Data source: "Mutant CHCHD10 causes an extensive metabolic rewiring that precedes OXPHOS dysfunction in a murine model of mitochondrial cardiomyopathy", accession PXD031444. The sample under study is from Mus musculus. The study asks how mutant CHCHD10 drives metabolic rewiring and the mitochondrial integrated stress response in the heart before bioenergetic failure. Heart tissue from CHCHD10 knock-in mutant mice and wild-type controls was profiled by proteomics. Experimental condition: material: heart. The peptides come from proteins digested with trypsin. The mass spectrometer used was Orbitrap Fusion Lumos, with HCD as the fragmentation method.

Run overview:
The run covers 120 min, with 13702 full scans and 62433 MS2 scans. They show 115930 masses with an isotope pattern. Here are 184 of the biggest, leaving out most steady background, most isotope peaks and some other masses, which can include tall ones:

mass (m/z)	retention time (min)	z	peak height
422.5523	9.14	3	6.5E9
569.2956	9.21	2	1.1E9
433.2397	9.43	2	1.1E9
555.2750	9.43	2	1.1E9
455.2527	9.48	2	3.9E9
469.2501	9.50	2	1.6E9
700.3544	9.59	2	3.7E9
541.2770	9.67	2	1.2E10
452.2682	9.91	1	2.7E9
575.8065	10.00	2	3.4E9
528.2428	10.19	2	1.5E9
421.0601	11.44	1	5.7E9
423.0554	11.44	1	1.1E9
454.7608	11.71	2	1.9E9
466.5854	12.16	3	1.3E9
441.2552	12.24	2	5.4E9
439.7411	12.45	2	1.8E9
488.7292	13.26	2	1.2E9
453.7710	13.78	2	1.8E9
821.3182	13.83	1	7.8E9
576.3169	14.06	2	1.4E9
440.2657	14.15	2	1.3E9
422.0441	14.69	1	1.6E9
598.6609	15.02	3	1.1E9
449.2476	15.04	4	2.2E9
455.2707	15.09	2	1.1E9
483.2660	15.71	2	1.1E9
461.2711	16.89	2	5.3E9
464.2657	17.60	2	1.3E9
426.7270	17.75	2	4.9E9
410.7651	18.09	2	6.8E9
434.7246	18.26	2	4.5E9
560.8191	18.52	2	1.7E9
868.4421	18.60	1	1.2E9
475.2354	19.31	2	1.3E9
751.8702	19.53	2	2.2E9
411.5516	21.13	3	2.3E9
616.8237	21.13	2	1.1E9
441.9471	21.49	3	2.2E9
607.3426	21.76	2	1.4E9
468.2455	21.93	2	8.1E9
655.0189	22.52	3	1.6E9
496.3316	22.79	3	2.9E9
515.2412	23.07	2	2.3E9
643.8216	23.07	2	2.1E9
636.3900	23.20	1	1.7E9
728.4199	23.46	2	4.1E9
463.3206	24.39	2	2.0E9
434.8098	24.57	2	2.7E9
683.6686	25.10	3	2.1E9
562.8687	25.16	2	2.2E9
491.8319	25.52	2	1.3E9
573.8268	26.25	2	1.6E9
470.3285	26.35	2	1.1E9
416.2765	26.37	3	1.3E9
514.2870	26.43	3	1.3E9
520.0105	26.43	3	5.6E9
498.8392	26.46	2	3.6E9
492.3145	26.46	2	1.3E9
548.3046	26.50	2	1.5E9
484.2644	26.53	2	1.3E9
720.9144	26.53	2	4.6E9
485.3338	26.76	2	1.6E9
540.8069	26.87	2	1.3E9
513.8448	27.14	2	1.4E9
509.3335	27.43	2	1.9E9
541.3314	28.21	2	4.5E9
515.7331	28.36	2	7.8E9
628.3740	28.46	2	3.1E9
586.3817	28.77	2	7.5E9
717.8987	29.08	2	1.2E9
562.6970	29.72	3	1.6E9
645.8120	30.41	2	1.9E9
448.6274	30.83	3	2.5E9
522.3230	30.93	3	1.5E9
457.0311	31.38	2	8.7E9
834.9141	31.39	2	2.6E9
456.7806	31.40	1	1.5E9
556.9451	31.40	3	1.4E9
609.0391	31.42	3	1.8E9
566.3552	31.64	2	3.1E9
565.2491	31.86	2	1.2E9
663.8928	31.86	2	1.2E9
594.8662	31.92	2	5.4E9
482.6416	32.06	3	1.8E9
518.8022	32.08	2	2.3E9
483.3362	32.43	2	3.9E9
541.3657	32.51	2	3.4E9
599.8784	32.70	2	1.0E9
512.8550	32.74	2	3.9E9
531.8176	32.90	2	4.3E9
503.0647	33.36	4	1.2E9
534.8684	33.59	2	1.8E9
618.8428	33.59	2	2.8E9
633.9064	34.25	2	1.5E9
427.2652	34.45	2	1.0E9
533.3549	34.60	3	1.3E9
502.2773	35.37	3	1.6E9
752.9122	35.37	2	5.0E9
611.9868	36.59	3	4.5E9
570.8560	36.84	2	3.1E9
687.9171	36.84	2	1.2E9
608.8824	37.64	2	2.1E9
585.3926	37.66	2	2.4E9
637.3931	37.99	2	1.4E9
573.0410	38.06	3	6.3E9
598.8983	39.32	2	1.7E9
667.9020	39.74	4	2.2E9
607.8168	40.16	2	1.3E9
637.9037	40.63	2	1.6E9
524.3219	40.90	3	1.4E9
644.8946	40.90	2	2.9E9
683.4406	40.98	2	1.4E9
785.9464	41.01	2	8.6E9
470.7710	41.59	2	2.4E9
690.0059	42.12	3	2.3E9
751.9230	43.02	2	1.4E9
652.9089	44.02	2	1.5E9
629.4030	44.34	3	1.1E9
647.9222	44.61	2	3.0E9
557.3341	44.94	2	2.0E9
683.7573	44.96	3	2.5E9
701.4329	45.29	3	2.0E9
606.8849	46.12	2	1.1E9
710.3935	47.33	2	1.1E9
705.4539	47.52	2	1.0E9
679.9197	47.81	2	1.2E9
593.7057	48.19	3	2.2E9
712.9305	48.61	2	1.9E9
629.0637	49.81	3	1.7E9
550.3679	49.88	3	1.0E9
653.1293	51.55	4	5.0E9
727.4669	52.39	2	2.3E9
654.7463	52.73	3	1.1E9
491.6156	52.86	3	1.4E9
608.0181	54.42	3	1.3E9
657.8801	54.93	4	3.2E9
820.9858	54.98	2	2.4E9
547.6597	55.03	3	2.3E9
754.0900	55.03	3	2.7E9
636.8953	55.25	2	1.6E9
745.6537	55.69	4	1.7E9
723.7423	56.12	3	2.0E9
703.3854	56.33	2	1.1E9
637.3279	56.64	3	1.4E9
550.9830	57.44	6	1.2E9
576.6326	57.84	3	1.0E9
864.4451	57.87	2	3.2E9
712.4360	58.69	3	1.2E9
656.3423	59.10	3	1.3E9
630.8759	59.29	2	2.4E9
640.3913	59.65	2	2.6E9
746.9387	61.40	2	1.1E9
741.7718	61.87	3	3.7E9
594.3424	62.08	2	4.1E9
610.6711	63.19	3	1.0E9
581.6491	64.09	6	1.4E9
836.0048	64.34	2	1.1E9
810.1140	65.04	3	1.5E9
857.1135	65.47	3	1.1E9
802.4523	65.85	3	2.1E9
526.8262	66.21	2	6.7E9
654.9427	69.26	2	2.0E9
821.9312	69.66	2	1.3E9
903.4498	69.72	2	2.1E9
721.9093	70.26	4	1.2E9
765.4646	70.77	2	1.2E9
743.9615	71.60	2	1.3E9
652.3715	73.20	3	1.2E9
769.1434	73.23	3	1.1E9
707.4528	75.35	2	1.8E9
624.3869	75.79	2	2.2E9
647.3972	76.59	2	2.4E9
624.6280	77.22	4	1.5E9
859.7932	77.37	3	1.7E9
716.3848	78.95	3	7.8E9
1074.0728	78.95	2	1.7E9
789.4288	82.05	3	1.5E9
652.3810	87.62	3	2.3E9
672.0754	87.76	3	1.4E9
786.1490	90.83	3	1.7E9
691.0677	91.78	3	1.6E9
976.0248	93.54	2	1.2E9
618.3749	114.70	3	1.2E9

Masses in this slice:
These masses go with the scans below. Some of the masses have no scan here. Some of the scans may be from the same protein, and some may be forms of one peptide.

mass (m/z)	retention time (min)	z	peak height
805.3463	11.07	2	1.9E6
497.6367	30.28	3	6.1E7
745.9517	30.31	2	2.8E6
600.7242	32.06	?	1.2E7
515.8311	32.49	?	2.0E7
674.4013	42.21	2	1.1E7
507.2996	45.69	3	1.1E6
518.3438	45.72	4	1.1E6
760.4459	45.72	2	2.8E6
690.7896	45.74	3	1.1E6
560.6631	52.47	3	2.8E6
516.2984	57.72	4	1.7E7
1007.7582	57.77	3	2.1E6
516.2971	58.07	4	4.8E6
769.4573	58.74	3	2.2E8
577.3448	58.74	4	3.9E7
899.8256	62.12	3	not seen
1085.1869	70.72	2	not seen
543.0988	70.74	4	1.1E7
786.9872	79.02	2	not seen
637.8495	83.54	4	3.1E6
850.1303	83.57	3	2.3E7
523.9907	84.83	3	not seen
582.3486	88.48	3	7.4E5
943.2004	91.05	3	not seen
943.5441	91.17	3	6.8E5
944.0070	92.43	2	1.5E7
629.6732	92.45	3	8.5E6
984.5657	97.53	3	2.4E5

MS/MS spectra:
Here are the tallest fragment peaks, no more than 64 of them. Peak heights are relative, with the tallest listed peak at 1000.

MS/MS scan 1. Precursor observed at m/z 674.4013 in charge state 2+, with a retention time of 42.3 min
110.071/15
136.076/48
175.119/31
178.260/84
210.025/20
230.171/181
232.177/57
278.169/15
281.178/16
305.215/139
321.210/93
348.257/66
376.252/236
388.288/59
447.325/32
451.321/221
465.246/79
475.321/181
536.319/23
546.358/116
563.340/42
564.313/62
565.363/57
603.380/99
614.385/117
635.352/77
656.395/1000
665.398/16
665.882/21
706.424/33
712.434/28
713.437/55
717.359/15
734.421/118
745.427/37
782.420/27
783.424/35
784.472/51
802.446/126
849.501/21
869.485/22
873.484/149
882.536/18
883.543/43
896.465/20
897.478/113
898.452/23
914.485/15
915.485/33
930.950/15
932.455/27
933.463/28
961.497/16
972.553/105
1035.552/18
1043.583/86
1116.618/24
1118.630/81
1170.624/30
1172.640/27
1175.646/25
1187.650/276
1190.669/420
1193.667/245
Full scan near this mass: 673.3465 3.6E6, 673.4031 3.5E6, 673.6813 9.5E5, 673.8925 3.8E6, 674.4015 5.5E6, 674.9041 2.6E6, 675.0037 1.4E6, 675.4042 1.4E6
Marked peaks:
451.321  y1
614.385  y2
745.427  y3
802.446  y4
873.484  y5
972.553  y6
376.252  b1
475.321  b2
546.358  b3
603.380  b4
734.421  b5
897.478  b6
348.257  a1
447.325  a2
706.424  a5
869.485  a6
665.398  p-H2O 2+
136.076  imm Y
305.215  tag ion
Top candidate: (+304.21)-AVAGMYK(+304.21) (confident)
Source protein: Protein PRRC1 (Prrc1, Q3UPH1)

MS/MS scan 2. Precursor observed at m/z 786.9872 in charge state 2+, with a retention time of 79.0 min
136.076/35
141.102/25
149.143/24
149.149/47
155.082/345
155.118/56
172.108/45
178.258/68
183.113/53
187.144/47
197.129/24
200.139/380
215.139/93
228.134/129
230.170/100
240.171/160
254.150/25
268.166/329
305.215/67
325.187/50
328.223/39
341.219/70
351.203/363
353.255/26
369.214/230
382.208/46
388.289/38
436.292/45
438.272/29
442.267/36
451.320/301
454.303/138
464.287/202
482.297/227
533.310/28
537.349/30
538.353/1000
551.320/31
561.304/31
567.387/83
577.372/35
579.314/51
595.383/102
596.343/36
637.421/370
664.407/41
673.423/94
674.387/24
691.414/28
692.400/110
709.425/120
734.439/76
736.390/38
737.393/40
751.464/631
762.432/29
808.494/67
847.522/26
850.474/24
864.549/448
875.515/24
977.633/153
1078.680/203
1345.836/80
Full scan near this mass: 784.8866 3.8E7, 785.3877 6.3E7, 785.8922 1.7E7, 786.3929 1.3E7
Marked peaks:
451.320  y1
538.353  y2
637.421  y3
751.464  y4
864.549  y5
977.633  y6
1078.680  y7
1345.836  y10
673.423  y10 2+
228.134  b2
325.187  b3
382.208  b4
596.343  b6
709.425  b7
734.439  y4-NH3
847.522  y5-NH3
579.314  b6-NH3
691.414  b7-H2O
692.400  b7-NH3
200.139  a2
155.082  int(PG)
187.144  int(IT-CO)
197.129  int(IT-H2O)
215.139  int(IT)
268.166  int(IPG)
328.223  int(ITL)
341.219  int(LLN)
369.214  int(PGIT)
442.267  int(TLLN)
482.297  int(PGITL)
595.383  int(PGITLL)
305.215  tag ion
Top candidate: NIPGITLLNVSK(+304.21) (confident)
Source protein: Large ribosomal subunit protein uL4 (Rpl4, Q9D8E6)

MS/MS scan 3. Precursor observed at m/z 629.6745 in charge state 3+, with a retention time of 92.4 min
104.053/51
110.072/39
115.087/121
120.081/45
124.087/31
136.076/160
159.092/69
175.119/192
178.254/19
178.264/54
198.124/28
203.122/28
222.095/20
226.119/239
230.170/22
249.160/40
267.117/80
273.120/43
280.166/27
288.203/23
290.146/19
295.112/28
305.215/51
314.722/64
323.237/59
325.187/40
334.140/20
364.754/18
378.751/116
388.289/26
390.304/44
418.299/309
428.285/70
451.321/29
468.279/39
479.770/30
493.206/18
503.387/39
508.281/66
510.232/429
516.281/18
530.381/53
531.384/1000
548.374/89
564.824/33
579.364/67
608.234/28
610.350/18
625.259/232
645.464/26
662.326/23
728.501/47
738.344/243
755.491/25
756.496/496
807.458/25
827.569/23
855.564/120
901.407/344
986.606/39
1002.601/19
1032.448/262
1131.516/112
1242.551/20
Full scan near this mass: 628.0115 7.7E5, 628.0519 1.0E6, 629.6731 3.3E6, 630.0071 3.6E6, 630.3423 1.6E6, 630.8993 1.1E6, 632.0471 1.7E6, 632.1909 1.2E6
Marked peaks:
175.119  y1
290.146  y2
510.232  y4
625.259  y5
738.344  y6
901.407  y7
1032.448  y8
1131.516  y9
418.299  b1
531.384  b2
756.496  b4
855.564  b5
986.606  b6
273.120  y2-NH3
493.206  y4-NH3
608.234  y5-NH3
1242.551  y10-NH3
390.304  a1
503.387  a2
728.501  a4
827.569  a5
198.124  int(PQ-CO)
226.119  int(PQ)
267.117  int(MY-CO)
295.112  int(MY)
325.187  int(PQV)
104.053  imm M
136.076  imm Y
305.215  tag ion
Top candidate: (+304.21)-LLPQVMYLDGYDR (confident)
Source protein: Acidic leucine-rich nuclear phosphoprotein 32 family member A (Anp32a, O35381)

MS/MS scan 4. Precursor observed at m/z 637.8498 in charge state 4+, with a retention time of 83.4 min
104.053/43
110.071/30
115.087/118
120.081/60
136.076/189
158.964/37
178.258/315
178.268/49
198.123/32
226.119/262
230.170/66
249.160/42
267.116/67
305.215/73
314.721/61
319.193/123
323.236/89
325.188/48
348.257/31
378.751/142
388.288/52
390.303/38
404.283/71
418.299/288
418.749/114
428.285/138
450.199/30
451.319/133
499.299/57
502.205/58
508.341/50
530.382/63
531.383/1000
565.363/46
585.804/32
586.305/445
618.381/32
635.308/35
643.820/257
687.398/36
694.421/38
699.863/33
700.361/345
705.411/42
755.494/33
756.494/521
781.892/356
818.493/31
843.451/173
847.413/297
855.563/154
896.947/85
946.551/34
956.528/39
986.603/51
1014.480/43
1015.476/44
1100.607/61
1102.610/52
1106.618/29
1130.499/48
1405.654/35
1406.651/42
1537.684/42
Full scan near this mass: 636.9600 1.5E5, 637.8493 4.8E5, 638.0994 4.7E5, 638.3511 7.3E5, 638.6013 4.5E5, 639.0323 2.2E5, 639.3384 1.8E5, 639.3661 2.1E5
Against scan 3, the neutral mass is about 661.37 Da heavier. Recurring here: scan 3's b1, b2, b4, b5 and b6.
Marked peaks:
451.319  y1
565.363  y2
418.749  y4 2+
586.305  y7 2+
643.820  y8 2+
700.361  y9 2+
781.892  y10 2+
847.413  y11 2+
896.947  y12 2+
418.299  b1
531.383  b2
756.494  b4
855.563  b5
986.603  b6
635.308  y8-NH3 2+
390.303  a1
198.123  int(PQ-CO)
226.119  int(PQ)
325.188  int(PQV)
104.053  imm M
136.076  imm Y
305.215  tag ion
Top candidate: (+304.21)-LLPQVMYLDGYDRDNK(+304.21) (confident)
Source protein: Acidic leucine-rich nuclear phosphoprotein 32 family member A (Anp32a, O35381)

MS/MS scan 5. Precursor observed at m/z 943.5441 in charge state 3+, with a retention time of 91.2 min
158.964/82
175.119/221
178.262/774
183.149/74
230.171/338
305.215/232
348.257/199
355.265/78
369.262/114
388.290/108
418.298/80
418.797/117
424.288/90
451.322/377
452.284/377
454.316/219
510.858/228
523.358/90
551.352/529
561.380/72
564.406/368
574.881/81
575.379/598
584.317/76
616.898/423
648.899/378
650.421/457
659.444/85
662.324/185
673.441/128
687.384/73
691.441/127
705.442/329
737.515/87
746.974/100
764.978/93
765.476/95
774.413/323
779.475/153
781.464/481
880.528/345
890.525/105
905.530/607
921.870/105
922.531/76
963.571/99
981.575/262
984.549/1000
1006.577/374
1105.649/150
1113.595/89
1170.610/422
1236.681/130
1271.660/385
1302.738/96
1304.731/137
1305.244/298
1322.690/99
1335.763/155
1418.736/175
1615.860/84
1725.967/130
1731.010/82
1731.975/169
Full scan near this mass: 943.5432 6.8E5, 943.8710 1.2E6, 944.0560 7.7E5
Marked peaks:
175.119  y1
687.384  y6
774.413  y7
984.549  y9
1113.595  y10
1170.610  y11
1271.660  y12
1418.736  y13
737.515  b1
369.262  b1 2+
418.797  b2 2+
454.316  b3 2+
510.858  b4 2+
575.379  b5 2+
648.899  b6 2+
705.442  b7 2+
922.531  b11 2+
921.870  p-CH4SO 3+
305.215  tag ion
Top candidate: (+304.21)-K(+304.21)VALEM(+15.99)LFTGEPISAQEALR selected as M+1 (probable)
Source protein: Enoyl-CoA hydratase domain-containing protein 3, mitochondrial (Echdc3, Q9D7J9)

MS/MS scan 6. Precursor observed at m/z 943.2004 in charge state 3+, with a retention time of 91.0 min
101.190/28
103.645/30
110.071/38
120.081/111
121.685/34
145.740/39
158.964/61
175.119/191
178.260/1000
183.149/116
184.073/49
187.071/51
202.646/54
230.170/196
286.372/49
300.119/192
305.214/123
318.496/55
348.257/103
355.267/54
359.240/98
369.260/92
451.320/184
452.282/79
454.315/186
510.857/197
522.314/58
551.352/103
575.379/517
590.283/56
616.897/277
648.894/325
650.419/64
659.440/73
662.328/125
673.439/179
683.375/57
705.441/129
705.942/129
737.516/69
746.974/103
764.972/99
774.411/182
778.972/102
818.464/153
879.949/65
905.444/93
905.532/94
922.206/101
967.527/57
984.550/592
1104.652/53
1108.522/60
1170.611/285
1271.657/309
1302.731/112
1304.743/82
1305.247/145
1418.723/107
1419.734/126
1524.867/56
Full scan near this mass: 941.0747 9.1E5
Marked peaks:
175.119  y1
359.240  y3
774.411  y7
984.550  y9
1170.611  y11
1271.657  y12
1418.723  y13
737.516  b1
369.260  b1 2+
454.315  b3 2+
510.857  b4 2+
575.379  b5 2+
648.894  b6 2+
705.441  b7 2+
778.972  b8 2+
967.527  y9-NH3
187.071  int(GE)
120.081  imm F
305.214  tag ion
705.942  b7 2+ iso1
1419.734  y13 iso1
Top candidate: (+304.21)-K(+304.21)VALEM(+15.99)LFTGEPISAQEALR (confident)
Source protein: Enoyl-CoA hydratase domain-containing protein 3, mitochondrial (Echdc3, Q9D7J9)

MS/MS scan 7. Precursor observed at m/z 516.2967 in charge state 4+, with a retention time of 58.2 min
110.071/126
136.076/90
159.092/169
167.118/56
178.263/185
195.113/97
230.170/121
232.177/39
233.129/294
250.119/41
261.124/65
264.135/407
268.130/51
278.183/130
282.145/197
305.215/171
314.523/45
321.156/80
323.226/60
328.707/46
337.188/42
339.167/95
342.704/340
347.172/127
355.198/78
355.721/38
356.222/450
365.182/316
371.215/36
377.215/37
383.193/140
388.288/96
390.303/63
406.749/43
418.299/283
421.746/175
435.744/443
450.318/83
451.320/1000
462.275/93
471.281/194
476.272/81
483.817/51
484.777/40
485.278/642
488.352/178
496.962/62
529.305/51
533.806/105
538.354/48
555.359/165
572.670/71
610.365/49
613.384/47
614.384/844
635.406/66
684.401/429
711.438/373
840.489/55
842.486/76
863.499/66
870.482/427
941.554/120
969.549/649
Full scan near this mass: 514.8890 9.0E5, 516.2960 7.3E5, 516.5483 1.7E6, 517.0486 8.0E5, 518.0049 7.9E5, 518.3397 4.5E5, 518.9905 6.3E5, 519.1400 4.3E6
Marked peaks:
451.320  y1
614.384  y2
711.438  y3
356.222  y3 2+
406.749  y4 2+
418.299  b1
555.359  b2
278.183  b2 2+
684.401  b3
342.704  b3 2+
870.482  b4
435.744  b4 2+
969.549  b5
485.278  b5 2+
533.806  b6 2+
476.272  b5-H2O 2+
390.303  a1
842.486  a4
941.554  a5
167.118  int(PP-CO)
195.113  int(PP)
233.129  int(PY-CO)
261.124  int(PY)
264.135  int(PPS-H2O)
282.145  int(PPS)
383.193  int(PPST)
110.071  imm H
136.076  imm Y
159.092  imm W
305.215  tag ion
Top candidate: (+304.21)-IHEWVPPSTPYK(+304.21) (confident)
Source protein: NADH dehydrogenase [ubiquinone] 1 alpha subcomplex subunit 12 (Ndufa12, Q7TMF3)

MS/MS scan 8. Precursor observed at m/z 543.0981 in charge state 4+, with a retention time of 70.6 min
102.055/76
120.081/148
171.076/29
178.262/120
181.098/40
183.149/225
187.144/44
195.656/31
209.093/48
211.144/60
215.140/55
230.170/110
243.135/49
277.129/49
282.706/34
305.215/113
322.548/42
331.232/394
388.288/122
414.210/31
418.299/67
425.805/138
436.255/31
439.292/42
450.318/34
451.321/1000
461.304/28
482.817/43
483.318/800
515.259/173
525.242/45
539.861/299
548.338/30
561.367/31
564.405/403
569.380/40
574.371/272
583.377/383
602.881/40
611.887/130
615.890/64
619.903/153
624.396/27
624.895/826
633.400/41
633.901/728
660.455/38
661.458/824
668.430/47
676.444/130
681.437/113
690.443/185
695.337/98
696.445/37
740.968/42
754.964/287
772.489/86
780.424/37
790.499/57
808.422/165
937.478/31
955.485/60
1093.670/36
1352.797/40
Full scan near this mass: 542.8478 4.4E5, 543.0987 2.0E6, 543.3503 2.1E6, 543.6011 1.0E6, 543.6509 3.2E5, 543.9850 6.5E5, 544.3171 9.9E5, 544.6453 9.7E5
Marked peaks:
451.321  y1
564.405  y2
282.706  y2 2+
661.458  y3
331.232  y3 2+
790.499  y4
602.881  y8 2+
418.299  b1
425.805  b2 2+
483.318  b3 2+
539.861  b4 2+
583.377  b5 2+
633.901  b6 2+
690.443  b7 2+
754.964  b8 2+
772.489  y4-H2O
574.371  b5-H2O 2+
624.895  b6-H2O 2+
681.437  b7-H2O 2+
183.149  int(PL-CO)
187.144  int(TI-CO)
211.144  int(PL)
215.140  int(TI)
243.135  int(IE)
548.338  int(K(+304.21)D)
102.055  imm E
305.215  tag ion
Top candidate: (+304.21)-IK(+304.21)DLSTIEPLK(+304.21) (likely) / (+304.21)-LK(+304.21)DISTLEPLK(+304.21) (unlikely)
These differ only by I and L, which have the same mass.
Source protein: Acidic leucine-rich nuclear phosphoprotein 32 family member A (Anp32a, O35381) (or a close relative)

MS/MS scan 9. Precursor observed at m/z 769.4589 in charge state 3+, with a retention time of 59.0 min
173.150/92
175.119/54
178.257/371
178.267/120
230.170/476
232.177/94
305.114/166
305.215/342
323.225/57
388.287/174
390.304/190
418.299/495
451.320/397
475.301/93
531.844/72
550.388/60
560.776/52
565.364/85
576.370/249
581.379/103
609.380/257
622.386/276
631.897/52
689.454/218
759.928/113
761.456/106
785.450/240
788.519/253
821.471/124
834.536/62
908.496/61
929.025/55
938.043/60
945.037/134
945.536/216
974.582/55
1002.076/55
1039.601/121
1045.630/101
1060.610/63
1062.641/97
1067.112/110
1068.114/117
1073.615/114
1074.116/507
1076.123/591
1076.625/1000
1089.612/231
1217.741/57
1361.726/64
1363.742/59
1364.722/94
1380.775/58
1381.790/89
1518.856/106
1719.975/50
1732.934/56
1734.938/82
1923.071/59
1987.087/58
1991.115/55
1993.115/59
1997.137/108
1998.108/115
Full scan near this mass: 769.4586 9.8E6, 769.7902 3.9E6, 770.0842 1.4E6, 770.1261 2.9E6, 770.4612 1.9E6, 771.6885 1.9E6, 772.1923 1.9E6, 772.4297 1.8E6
Marked peaks:
451.320  y1
565.364  y2
622.386  y3
785.450  y4
1217.741  y5
609.380  y5 2+
1518.856  y8
759.928  y8 2+
945.037  y12 2+
418.299  b1
576.370  b3
689.454  b4
788.519  b5
974.582  b7
1089.612  b8
761.456  b9 2+
390.304  a1
305.215  tag ion
945.536  y12 2+ iso1
Top candidate: (+304.21)-IGTLVGEDK(+304.21)YGNK(+304.21) (confident)
Source protein: NADH dehydrogenase [ubiquinone] 1 alpha subcomplex subunit 12 (Ndufa12, Q7TMF3)

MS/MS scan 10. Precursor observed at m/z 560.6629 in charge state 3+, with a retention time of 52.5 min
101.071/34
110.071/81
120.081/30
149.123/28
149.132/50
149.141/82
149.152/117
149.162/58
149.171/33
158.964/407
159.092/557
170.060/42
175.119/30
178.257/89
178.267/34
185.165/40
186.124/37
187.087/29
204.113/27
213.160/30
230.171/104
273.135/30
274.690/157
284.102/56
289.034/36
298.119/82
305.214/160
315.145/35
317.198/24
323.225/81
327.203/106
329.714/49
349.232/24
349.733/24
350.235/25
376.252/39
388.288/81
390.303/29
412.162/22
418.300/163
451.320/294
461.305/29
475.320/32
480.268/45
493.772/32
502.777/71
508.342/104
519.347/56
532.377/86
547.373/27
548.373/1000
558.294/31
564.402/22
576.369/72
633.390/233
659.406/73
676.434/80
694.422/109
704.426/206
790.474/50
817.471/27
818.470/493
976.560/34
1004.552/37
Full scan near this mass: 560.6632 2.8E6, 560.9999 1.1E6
Marked peaks:
451.320  y1
548.373  y2
274.690  y2 2+
676.434  y3
976.560  y5
418.300  b1
519.347  b2
576.369  b3
633.390  b4
704.426  b5
818.470  b6
1004.552  b7
659.406  y3-NH3
480.268  y5-NH3 2+
390.303  a1
790.474  a6
315.145  int(WQ)
101.071  imm Q
159.092  imm W
305.214  tag ion
Top candidate: (+304.21)-LTGGANWQPK(+304.21) (confident)
Source protein: Clathrin coat assembly protein AP180 (Snap91, Q61548)

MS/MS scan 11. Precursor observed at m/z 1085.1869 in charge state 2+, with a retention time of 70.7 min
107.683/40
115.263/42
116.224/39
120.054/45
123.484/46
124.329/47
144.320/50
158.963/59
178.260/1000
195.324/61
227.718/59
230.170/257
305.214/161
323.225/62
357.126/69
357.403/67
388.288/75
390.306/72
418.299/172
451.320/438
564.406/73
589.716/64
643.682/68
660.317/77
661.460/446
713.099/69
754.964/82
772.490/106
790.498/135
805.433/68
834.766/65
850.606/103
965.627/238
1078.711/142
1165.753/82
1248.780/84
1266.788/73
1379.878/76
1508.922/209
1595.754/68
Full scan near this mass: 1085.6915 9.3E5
Marked peaks:
451.320  y1
564.406  y2
661.460  y3
790.498  y4
418.299  b1
850.606  b2
965.627  b3
1078.711  b4
1165.753  b5
1266.788  b6
1379.878  b7
1508.922  b8
754.964  b8 2+
772.490  y4-H2O
1248.780  b6-H2O
390.306  a1
305.214  tag ion
Top candidate: (+304.21)-IK(+304.21)DLSTIEPLK(+304.21) (likely) / (+304.21)-LK(+304.21)DISTLEPLK(+304.21) (unlikely)
These differ only by I and L, which have the same mass.
Source protein: Acidic leucine-rich nuclear phosphoprotein 32 family member A (Anp32a, O35381) (or a close relative)

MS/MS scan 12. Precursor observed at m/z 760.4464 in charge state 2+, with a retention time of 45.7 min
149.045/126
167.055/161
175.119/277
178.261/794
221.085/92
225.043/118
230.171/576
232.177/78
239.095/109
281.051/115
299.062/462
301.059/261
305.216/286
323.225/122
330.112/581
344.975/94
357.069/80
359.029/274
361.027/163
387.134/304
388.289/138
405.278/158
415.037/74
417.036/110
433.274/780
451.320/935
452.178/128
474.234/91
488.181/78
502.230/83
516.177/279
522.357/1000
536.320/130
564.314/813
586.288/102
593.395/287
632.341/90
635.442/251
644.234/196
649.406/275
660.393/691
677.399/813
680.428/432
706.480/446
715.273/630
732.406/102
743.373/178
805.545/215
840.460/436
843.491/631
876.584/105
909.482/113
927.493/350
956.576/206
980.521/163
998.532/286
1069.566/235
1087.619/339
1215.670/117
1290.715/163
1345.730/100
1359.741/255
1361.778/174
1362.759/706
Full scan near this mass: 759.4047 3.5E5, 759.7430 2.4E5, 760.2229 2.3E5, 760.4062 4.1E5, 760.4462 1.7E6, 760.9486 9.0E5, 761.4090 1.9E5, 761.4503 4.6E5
Marked peaks:
451.320  y1
522.357  y2
593.395  y3
680.428  y4
843.491  y5
956.576  y6
1087.619  y7
433.274  b1
564.314  b2
677.399  b3
840.460  b4
927.493  b5
998.532  b6
1069.566  b7
909.482  b5-H2O
980.521  b6-H2O
405.278  a1
536.320  a2
649.406  a3
305.216  tag ion
Top candidate: (+304.21)-QMIYSAAK(+304.21) (confident)
Source protein: Protein PRRC1 (Prrc1, Q3UPH1)

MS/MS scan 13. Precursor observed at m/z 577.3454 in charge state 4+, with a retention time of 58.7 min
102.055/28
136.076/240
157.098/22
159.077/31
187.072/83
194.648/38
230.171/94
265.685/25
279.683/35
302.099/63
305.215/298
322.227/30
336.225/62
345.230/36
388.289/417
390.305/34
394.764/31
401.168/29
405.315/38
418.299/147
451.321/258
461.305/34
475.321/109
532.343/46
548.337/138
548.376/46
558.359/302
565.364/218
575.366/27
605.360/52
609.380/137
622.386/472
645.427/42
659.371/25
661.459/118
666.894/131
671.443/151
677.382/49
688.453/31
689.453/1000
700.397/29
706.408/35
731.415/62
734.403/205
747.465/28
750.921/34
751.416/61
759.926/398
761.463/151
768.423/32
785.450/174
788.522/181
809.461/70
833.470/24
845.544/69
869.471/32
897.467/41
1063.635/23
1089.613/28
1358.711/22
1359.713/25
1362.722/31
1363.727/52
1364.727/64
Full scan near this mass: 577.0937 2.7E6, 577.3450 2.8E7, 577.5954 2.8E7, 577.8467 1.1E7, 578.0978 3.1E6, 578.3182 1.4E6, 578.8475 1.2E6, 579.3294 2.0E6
Same neutral mass as scan 9, in a different charge state and at about the same time. Recurring here: that scan's b8, b9 2+, y1, y2, y3, y4, y5 2+ and y8 2+.
Marked peaks:
451.321  y1
565.364  y2
622.386  y3
785.450  y4
609.380  y5 2+
666.894  y6 2+
731.415  y7 2+
759.926  y8 2+
809.461  y9 2+
418.299  b1
475.321  b2
689.453  b4
788.522  b5
845.544  b6
1089.613  b8
761.463  b9 2+
548.337  y2-NH3
605.360  y3-NH3
768.423  y4-NH3
750.921  y8-H2O 2+
751.416  y8-NH3 2+
558.359  b3-H2O
671.443  b4-H2O
390.305  a1
548.376  a3
661.459  a4
157.098  int(VG)
159.077  int(GT)
187.072  int(GE)
302.099  int(GED)
401.168  int(VGED)
659.371  int(EDK(+304.21)-H2O)
677.382  int(EDK(+304.21))
734.403  int(GEDK(+304.21))
102.055  imm E
136.076  imm Y
305.215  tag ion
Top candidate: (+304.21)-IGTLVGEDK(+304.21)YGNK(+304.21) (confident)
Source protein: NADH dehydrogenase [ubiquinone] 1 alpha subcomplex subunit 12 (Ndufa12, Q7TMF3)

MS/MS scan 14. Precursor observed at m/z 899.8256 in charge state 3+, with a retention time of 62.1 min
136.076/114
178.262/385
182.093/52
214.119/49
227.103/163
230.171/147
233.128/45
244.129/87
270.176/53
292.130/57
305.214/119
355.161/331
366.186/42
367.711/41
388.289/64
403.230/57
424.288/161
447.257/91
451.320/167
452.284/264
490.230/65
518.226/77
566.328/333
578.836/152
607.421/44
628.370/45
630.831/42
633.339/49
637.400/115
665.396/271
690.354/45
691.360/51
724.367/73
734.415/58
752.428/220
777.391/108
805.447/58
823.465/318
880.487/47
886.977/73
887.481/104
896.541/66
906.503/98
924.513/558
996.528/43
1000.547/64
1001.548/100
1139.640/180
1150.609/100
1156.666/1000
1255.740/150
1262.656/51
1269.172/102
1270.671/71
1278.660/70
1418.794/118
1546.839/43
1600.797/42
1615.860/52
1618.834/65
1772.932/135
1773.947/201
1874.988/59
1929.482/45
Marked peaks:
451.320  y1
607.421  y2
896.541  y5
1156.666  y7
578.836  y7 2+
1255.740  y8
628.370  y8 2+
1418.794  y9
1546.839  y10
1772.932  y12
886.977  y12 2+
452.284  b1
566.328  b2
665.396  b3
752.428  b4
823.465  b5
924.513  b6
1150.609  b8
1278.660  b9
1139.640  y7-NH3
734.415  b4-H2O
805.447  b5-H2O
906.503  b6-H2O
424.288  a1
637.400  a3
214.119  int(NV)
227.103  int(PE)
292.130  int(QY)
355.161  int(PEQ)
518.226  int(PEQY)
136.076  imm Y
305.214  tag ion
887.481  y12 2+ iso1
1773.947  y12 iso1
Top candidate: (+304.21)-FNVSATPEQYVPYSTTRK(+304.21) selected as M+1 (confident)
Source protein: NADH dehydrogenase [ubiquinone] 1 alpha subcomplex subunit 12 (Ndufa12, Q7TMF3)

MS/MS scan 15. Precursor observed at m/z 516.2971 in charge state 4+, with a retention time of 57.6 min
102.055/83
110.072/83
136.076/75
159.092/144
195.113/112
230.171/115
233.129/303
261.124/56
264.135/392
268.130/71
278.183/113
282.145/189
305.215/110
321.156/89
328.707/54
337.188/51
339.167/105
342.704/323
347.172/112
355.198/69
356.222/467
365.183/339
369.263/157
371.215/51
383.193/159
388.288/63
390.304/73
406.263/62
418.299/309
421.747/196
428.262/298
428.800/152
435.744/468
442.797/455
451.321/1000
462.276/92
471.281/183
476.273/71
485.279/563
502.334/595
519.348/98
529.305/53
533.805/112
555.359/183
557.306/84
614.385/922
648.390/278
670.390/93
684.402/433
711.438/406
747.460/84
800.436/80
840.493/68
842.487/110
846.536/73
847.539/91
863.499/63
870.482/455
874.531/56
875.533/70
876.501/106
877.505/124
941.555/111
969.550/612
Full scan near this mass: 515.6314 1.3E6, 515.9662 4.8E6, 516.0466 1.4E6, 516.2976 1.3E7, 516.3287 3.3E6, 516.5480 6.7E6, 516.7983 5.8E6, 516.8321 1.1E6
The same precursor as scan 7. The peaks in common include scan 7's b4 2+, b5, b5 2+, b6 2+, y1, y2, y3 and y3 2+.
Marked peaks:
451.321  y1
614.385  y2
711.438  y3
356.222  y3 2+
418.299  b1
555.359  b2
278.183  b2 2+
684.402  b3
342.704  b3 2+
870.482  b4
435.744  b4 2+
969.550  b5
485.279  b5 2+
533.805  b6 2+
476.273  b5-H2O 2+
390.304  a1
842.487  a4
941.555  a5
195.113  int(PP)
233.129  int(PY-CO)
261.124  int(PY)
264.135  int(PPS-H2O)
282.145  int(PPS)
383.193  int(PPST)
102.055  imm E
110.072  imm H
136.076  imm Y
159.092  imm W
305.215  tag ion
Top candidate: (+304.21)-IHEWVPPSTPYK(+304.21) (confident)
Source protein: NADH dehydrogenase [ubiquinone] 1 alpha subcomplex subunit 12 (Ndufa12, Q7TMF3)
Likely also present: (+304.21)-TLEVEIEPGVR (3+, m/z 515.96): y4 428.262, b2 519.348, y5 557.306, b3 648.390, y6 670.390, b4 747.460, b5 876.501

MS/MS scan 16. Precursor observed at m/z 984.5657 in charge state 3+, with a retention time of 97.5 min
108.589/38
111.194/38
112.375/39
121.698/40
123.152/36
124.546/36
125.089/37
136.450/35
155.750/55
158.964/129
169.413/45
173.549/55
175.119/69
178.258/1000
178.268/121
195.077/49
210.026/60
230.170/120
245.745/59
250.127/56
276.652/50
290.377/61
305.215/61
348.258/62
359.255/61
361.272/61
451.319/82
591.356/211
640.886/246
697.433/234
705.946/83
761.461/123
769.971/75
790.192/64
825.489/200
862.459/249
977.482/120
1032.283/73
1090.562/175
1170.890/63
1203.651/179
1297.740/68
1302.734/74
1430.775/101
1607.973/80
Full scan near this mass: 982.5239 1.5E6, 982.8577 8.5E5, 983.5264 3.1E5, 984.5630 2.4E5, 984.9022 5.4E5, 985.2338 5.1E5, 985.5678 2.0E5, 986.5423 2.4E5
Marked peaks:
175.119  y1
862.459  y7
977.482  y8
1090.562  y9
1203.651  y10
1430.775  y12
591.356  b5 2+
640.886  b6 2+
697.433  b7 2+
761.461  b8 2+
825.489  b9 2+
305.215  tag ion
Top candidate: (+304.21)-TDK(+304.21)VEVLQQVLLDQQVQFGR (confident)
Source protein: Lactotransferrin (Ltf, P08071)

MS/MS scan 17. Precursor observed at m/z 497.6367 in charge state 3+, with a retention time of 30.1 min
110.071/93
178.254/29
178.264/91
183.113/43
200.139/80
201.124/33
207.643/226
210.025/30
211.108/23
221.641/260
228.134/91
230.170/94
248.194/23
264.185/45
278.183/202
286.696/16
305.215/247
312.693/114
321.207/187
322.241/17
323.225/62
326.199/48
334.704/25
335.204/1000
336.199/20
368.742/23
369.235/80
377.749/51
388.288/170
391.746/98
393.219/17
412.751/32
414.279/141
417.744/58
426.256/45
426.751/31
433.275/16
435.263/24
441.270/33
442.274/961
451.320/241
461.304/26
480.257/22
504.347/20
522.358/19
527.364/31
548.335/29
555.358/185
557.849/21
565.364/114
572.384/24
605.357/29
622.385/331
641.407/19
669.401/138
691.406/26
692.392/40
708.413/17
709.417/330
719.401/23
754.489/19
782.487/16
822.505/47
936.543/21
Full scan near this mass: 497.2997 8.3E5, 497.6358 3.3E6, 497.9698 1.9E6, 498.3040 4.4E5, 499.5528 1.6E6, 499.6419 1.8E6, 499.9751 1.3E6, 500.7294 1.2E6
Marked peaks:
451.320  y1
565.364  y2
622.385  y3
709.417  y4
822.505  y5
936.543  y6
442.274  b1
221.641  b1 2+
555.358  b2
278.183  b2 2+
669.401  b3
335.204  b3 2+
782.487  b4
391.746  b4 2+
435.263  b5 2+
548.335  y2-NH3
605.357  y3-NH3
691.406  y4-H2O
692.392  y4-NH3
326.199  b3-H2O 2+
426.256  b5-H2O 2+
426.751  b5-NH3 2+
414.279  a1
527.364  a2
641.407  a3
754.489  a4
183.113  int(LS-H2O)
200.139  int(LN-CO)
201.124  int(LS)
228.134  int(LN)
110.071  imm H
305.215  tag ion
Top candidate: (+304.21)-HLNLSGNK(+304.21) (confident)
Source protein: Acidic leucine-rich nuclear phosphoprotein 32 family member A (Anp32a, O35381) (or a close relative)

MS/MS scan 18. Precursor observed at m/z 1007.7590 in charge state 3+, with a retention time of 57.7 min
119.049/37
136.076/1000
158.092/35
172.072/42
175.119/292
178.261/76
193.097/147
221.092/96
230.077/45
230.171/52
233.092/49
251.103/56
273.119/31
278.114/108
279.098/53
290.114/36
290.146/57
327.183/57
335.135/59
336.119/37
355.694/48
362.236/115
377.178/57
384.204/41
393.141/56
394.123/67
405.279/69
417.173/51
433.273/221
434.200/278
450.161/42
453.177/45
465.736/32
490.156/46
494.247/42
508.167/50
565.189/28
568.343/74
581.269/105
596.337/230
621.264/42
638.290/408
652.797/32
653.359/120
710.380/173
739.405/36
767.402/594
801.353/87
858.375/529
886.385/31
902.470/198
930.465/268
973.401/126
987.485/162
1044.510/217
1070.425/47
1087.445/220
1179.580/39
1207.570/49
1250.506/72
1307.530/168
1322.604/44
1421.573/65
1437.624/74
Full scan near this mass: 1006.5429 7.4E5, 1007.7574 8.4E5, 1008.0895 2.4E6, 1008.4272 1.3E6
Marked peaks:
175.119  y1
290.146  y2
377.178  y3
434.200  y4
581.269  y5
638.290  y6
801.353  y7
858.375  y8
973.401  y9
1087.445  y10
1250.506  y11
1307.530  y12
1421.573  y13
362.236  b1
433.273  b2
596.337  b3
653.359  b4
710.380  b5
767.402  b6
930.465  b7
987.485  b8
1044.510  b9
1207.570  b10
1322.604  b11
1437.624  b12
158.092  y1-NH3
273.119  y2-NH3
417.173  y4-NH3
621.264  y6-NH3
1070.425  y10-NH3
405.279  a2
568.343  a3
739.405  a6
902.470  a7
1179.580  a10
172.072  int(NG)
193.097  int(YG-CO)
221.092  int(YG)
230.077  int(ND)
251.103  int(YD-CO)
278.114  int(YN)
279.098  int(YD)
335.135  int(YNG)
336.119  int(GYD)
393.141  int(DYN)
394.123  int(YDD)
450.161  int(DYNG)
508.167  int(DDYN)
136.076  imm Y
Top candidate: (+304.21)-GAYGGGYGGYDDYNGYNDGYGFGSDR (confident)
Source protein: Heterogeneous nuclear ribonucleoprotein H (Hnrnph1, O35737)

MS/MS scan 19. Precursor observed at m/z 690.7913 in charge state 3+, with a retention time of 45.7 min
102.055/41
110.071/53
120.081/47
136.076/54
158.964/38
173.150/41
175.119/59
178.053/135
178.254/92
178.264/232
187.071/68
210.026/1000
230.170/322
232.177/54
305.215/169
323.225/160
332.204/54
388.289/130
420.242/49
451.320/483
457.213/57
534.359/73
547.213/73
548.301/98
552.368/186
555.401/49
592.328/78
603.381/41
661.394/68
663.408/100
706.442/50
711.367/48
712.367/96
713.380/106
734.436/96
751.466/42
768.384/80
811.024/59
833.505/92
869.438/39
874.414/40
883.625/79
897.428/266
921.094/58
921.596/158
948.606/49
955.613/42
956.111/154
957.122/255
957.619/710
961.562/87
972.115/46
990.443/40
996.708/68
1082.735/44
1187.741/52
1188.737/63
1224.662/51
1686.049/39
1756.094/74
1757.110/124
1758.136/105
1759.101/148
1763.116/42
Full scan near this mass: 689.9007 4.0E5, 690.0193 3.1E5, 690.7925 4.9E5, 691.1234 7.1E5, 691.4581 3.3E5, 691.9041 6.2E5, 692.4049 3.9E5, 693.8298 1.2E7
Marked peaks:
451.320  y1
883.625  y2
996.708  y3
555.401  y4 2+
534.359  b2
663.408  b3
332.204  b3 2+
734.436  b4
833.505  b5
961.562  b6
1187.741  b8
706.442  a4
102.055  imm E
305.215  tag ion
1188.737  b8 iso1
Top candidate: TK(+304.21)EAVQLLK(+304.21)K(+304.21) (confident)
Source protein: Large ribosomal subunit protein uL4 (Rpl4, Q9D8E6)

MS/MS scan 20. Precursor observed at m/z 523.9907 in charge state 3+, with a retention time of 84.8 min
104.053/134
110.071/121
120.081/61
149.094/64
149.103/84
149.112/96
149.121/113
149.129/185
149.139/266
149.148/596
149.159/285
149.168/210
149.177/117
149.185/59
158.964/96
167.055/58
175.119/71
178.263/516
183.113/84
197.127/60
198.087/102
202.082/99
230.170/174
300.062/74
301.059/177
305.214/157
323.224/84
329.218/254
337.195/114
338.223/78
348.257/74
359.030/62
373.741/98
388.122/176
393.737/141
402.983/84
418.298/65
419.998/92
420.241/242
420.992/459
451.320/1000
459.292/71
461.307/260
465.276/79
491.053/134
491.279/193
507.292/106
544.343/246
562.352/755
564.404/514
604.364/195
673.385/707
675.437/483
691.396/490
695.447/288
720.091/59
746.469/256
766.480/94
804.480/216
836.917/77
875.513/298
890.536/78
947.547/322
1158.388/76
Marked peaks:
451.320  y1
564.404  y2
695.447  y3
766.480  y4
420.241  b1
491.279  b2
604.364  b3
691.396  b4
804.480  b5
875.513  b6
673.385  b4-H2O
104.053  imm M
305.214  tag ion
Top candidate: (+304.21)-N(+0.98)ALSLAMLK(+304.21) (confident)
Source protein: Enoyl-CoA hydratase domain-containing protein 3, mitochondrial (Echdc3, Q9D7J9)

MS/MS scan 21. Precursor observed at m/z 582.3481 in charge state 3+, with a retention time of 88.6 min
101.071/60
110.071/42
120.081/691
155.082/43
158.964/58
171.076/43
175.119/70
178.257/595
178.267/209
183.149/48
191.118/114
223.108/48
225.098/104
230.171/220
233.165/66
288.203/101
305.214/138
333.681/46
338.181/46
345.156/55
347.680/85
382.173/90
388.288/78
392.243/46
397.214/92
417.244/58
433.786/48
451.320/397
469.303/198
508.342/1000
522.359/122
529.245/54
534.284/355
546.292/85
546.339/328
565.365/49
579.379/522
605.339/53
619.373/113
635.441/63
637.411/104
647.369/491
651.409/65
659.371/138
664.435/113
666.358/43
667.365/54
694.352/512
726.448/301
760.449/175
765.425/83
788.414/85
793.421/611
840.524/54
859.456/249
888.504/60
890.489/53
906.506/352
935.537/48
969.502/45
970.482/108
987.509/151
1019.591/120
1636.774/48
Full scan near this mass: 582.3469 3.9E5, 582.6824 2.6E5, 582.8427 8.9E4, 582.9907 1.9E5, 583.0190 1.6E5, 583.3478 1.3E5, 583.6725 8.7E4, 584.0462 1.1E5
Marked peaks: none
Top candidate: unknown

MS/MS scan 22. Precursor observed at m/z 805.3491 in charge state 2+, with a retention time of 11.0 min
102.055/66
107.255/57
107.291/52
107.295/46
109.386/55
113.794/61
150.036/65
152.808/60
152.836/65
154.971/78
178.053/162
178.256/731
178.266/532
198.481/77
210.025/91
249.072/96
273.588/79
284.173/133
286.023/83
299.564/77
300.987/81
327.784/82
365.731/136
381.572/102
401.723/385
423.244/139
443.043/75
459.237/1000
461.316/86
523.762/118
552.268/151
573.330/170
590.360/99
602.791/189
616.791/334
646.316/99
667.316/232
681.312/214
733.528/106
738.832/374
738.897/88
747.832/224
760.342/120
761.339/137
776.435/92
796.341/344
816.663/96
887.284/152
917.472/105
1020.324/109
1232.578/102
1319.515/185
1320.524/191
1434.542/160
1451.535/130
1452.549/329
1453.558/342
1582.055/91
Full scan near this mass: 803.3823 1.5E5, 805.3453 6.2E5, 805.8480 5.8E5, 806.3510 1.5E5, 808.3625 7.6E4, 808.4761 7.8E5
Marked peaks:
249.072  y2
1020.324  y9
461.316  b1
590.360  b2
917.472  b5
459.237  b5 2+
523.762  b6 2+
552.268  b7 2+
1232.578  b8
616.791  b8 2+
681.312  b9 2+
738.832  b10 2+
573.330  b2-NH3
796.341  p-H2O 2+
102.055  imm E
Top candidate: (+304.21)-REPDDEGEEDD (likely)
Source protein: Acidic leucine-rich nuclear phosphoprotein 32 family member A (Anp32a, O35381), if the peptide is right

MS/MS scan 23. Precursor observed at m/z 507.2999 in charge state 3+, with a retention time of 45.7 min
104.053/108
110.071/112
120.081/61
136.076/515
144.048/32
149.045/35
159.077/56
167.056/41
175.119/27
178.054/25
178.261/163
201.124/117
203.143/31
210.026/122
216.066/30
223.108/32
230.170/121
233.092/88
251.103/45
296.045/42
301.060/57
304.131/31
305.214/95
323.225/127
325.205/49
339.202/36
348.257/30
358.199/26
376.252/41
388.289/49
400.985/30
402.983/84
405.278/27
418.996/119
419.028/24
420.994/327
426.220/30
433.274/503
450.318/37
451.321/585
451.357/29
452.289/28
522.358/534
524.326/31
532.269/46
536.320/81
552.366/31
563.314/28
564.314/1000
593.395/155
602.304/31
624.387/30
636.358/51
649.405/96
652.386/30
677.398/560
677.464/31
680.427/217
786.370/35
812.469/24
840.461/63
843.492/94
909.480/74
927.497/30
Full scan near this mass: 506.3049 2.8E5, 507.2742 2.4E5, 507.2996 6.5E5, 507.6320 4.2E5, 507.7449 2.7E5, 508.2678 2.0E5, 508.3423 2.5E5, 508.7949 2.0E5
The same neutral mass as scan 12, at another charge and at about the same time. Recurring here: that scan's b3, b4, b5, y1, y2, y3, y4 and y5.
Marked peaks:
451.321  y1
522.358  y2
593.395  y3
680.427  y4
843.492  y5
433.274  b1
564.314  b2
677.398  b3
840.461  b4
927.497  b5
909.480  b5-H2O
405.278  a1
536.320  a2
649.405  a3
812.469  a4
159.077  int(SA)
223.108  int(YS-CO)
233.092  int(YS-H2O)
251.103  int(YS)
104.053  imm M
136.076  imm Y
305.214  tag ion
Top candidate: (+304.21)-QMIYSAAK(+304.21) (confident)
Source protein: Protein PRRC1 (Prrc1, Q3UPH1)

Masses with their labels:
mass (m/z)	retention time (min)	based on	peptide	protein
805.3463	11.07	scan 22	(+304.21)-REPDDEGEEDD (uncertain)	Anp32a, if the peptide is right
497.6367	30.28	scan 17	(+304.21)-HLNLSGNK(+304.21)	Anp32a (or a close relative)
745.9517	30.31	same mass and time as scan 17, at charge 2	(+304.21)-HLNLSGNK(+304.21)	Anp32a (or a close relative)
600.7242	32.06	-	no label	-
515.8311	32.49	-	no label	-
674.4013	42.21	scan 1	(+304.21)-AVAGMYK(+304.21)	Prrc1
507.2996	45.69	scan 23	(+304.21)-QMIYSAAK(+304.21)	Prrc1
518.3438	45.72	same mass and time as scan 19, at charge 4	TK(+304.21)EAVQLLK(+304.21)K(+304.21)	Rpl4
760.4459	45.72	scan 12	(+304.21)-QMIYSAAK(+304.21)	Prrc1
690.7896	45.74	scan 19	TK(+304.21)EAVQLLK(+304.21)K(+304.21)	Rpl4
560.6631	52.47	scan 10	(+304.21)-LTGGANWQPK(+304.21)	Snap91
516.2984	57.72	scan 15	(+304.21)-IHEWVPPSTPYK(+304.21)	Ndufa12
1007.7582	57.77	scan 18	(+304.21)-GAYGGGYGGYDDYNGYNDGYGFGSDR	Hnrnph1
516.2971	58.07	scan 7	(+304.21)-IHEWVPPSTPYK(+304.21)	Ndufa12
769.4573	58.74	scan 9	(+304.21)-IGTLVGEDK(+304.21)YGNK(+304.21)	Ndufa12
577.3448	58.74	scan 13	(+304.21)-IGTLVGEDK(+304.21)YGNK(+304.21)	Ndufa12
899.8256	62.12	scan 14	(+304.21)-FNVSATPEQYVPYSTTRK(+304.21) selected as M+1	Ndufa12
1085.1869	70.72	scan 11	(+304.21)-IK(+304.21)DLSTIEPLK(+304.21) (I or L uncertain)	Anp32a (or a close relative)
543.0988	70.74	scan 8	(+304.21)-IK(+304.21)DLSTIEPLK(+304.21) (I or L uncertain)	Anp32a (or a close relative)
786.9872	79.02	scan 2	NIPGITLLNVSK(+304.21)	Rpl4
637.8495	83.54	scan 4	(+304.21)-LLPQVMYLDGYDRDNK(+304.21)	Anp32a
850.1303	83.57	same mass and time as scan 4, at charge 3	(+304.21)-LLPQVMYLDGYDRDNK(+304.21)	Anp32a
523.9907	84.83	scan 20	(+304.21)-N(+0.98)ALSLAMLK(+304.21)	Echdc3
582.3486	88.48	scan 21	no label	-
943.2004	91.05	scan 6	(+304.21)-K(+304.21)VALEM(+15.99)LFTGEPISAQEALR	Echdc3
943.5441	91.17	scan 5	(+304.21)-K(+304.21)VALEM(+15.99)LFTGEPISAQEALR selected as M+1	Echdc3
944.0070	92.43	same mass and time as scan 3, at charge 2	(+304.21)-LLPQVMYLDGYDR	Anp32a
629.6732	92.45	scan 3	(+304.21)-LLPQVMYLDGYDR	Anp32a
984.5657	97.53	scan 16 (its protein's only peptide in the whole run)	(+304.21)-TDK(+304.21)VEVLQQVLLDQQVQFGR	Ltf (rests on one peptide)

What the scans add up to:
- Scans 1, 12 and 23: 2 peptides of Protein PRRC1 (Prrc1, Q3UPH1). These scans cover residues 421-435 of its 443 residues.
- Scans 2 and 19: 2 peptides of Large ribosomal subunit protein uL4 (Rpl4, Q9D8E6). These scans cover residues 164-173 and 223-234 of its 419 residues.
- Scans 3, 4, 8, 11 and 17: 4 peptides of Acidic leucine-rich nuclear phosphoprotein 32 family member A (Anp32a, O35381). These scans cover residues 92-110 and 138-153 of its 247 residues. 2 of the peptides could also come from a close relative. Scan 22 may belong here too.
- Scans 5, 6 and 20: 2 peptides of Enoyl-CoA hydratase domain-containing protein 3, mitochondrial (Echdc3, Q9D7J9). These scans cover residues 68-76 and 197-216 of its 300 residues.
- Scans 7, 9, 13, 14 and 15: 3 peptides of NADH dehydrogenase [ubiquinone] 1 alpha subcomplex subunit 12 (Ndufa12, Q7TMF3). These scans cover residues 35-47, 115-132 and 134-145 of its 145 residues.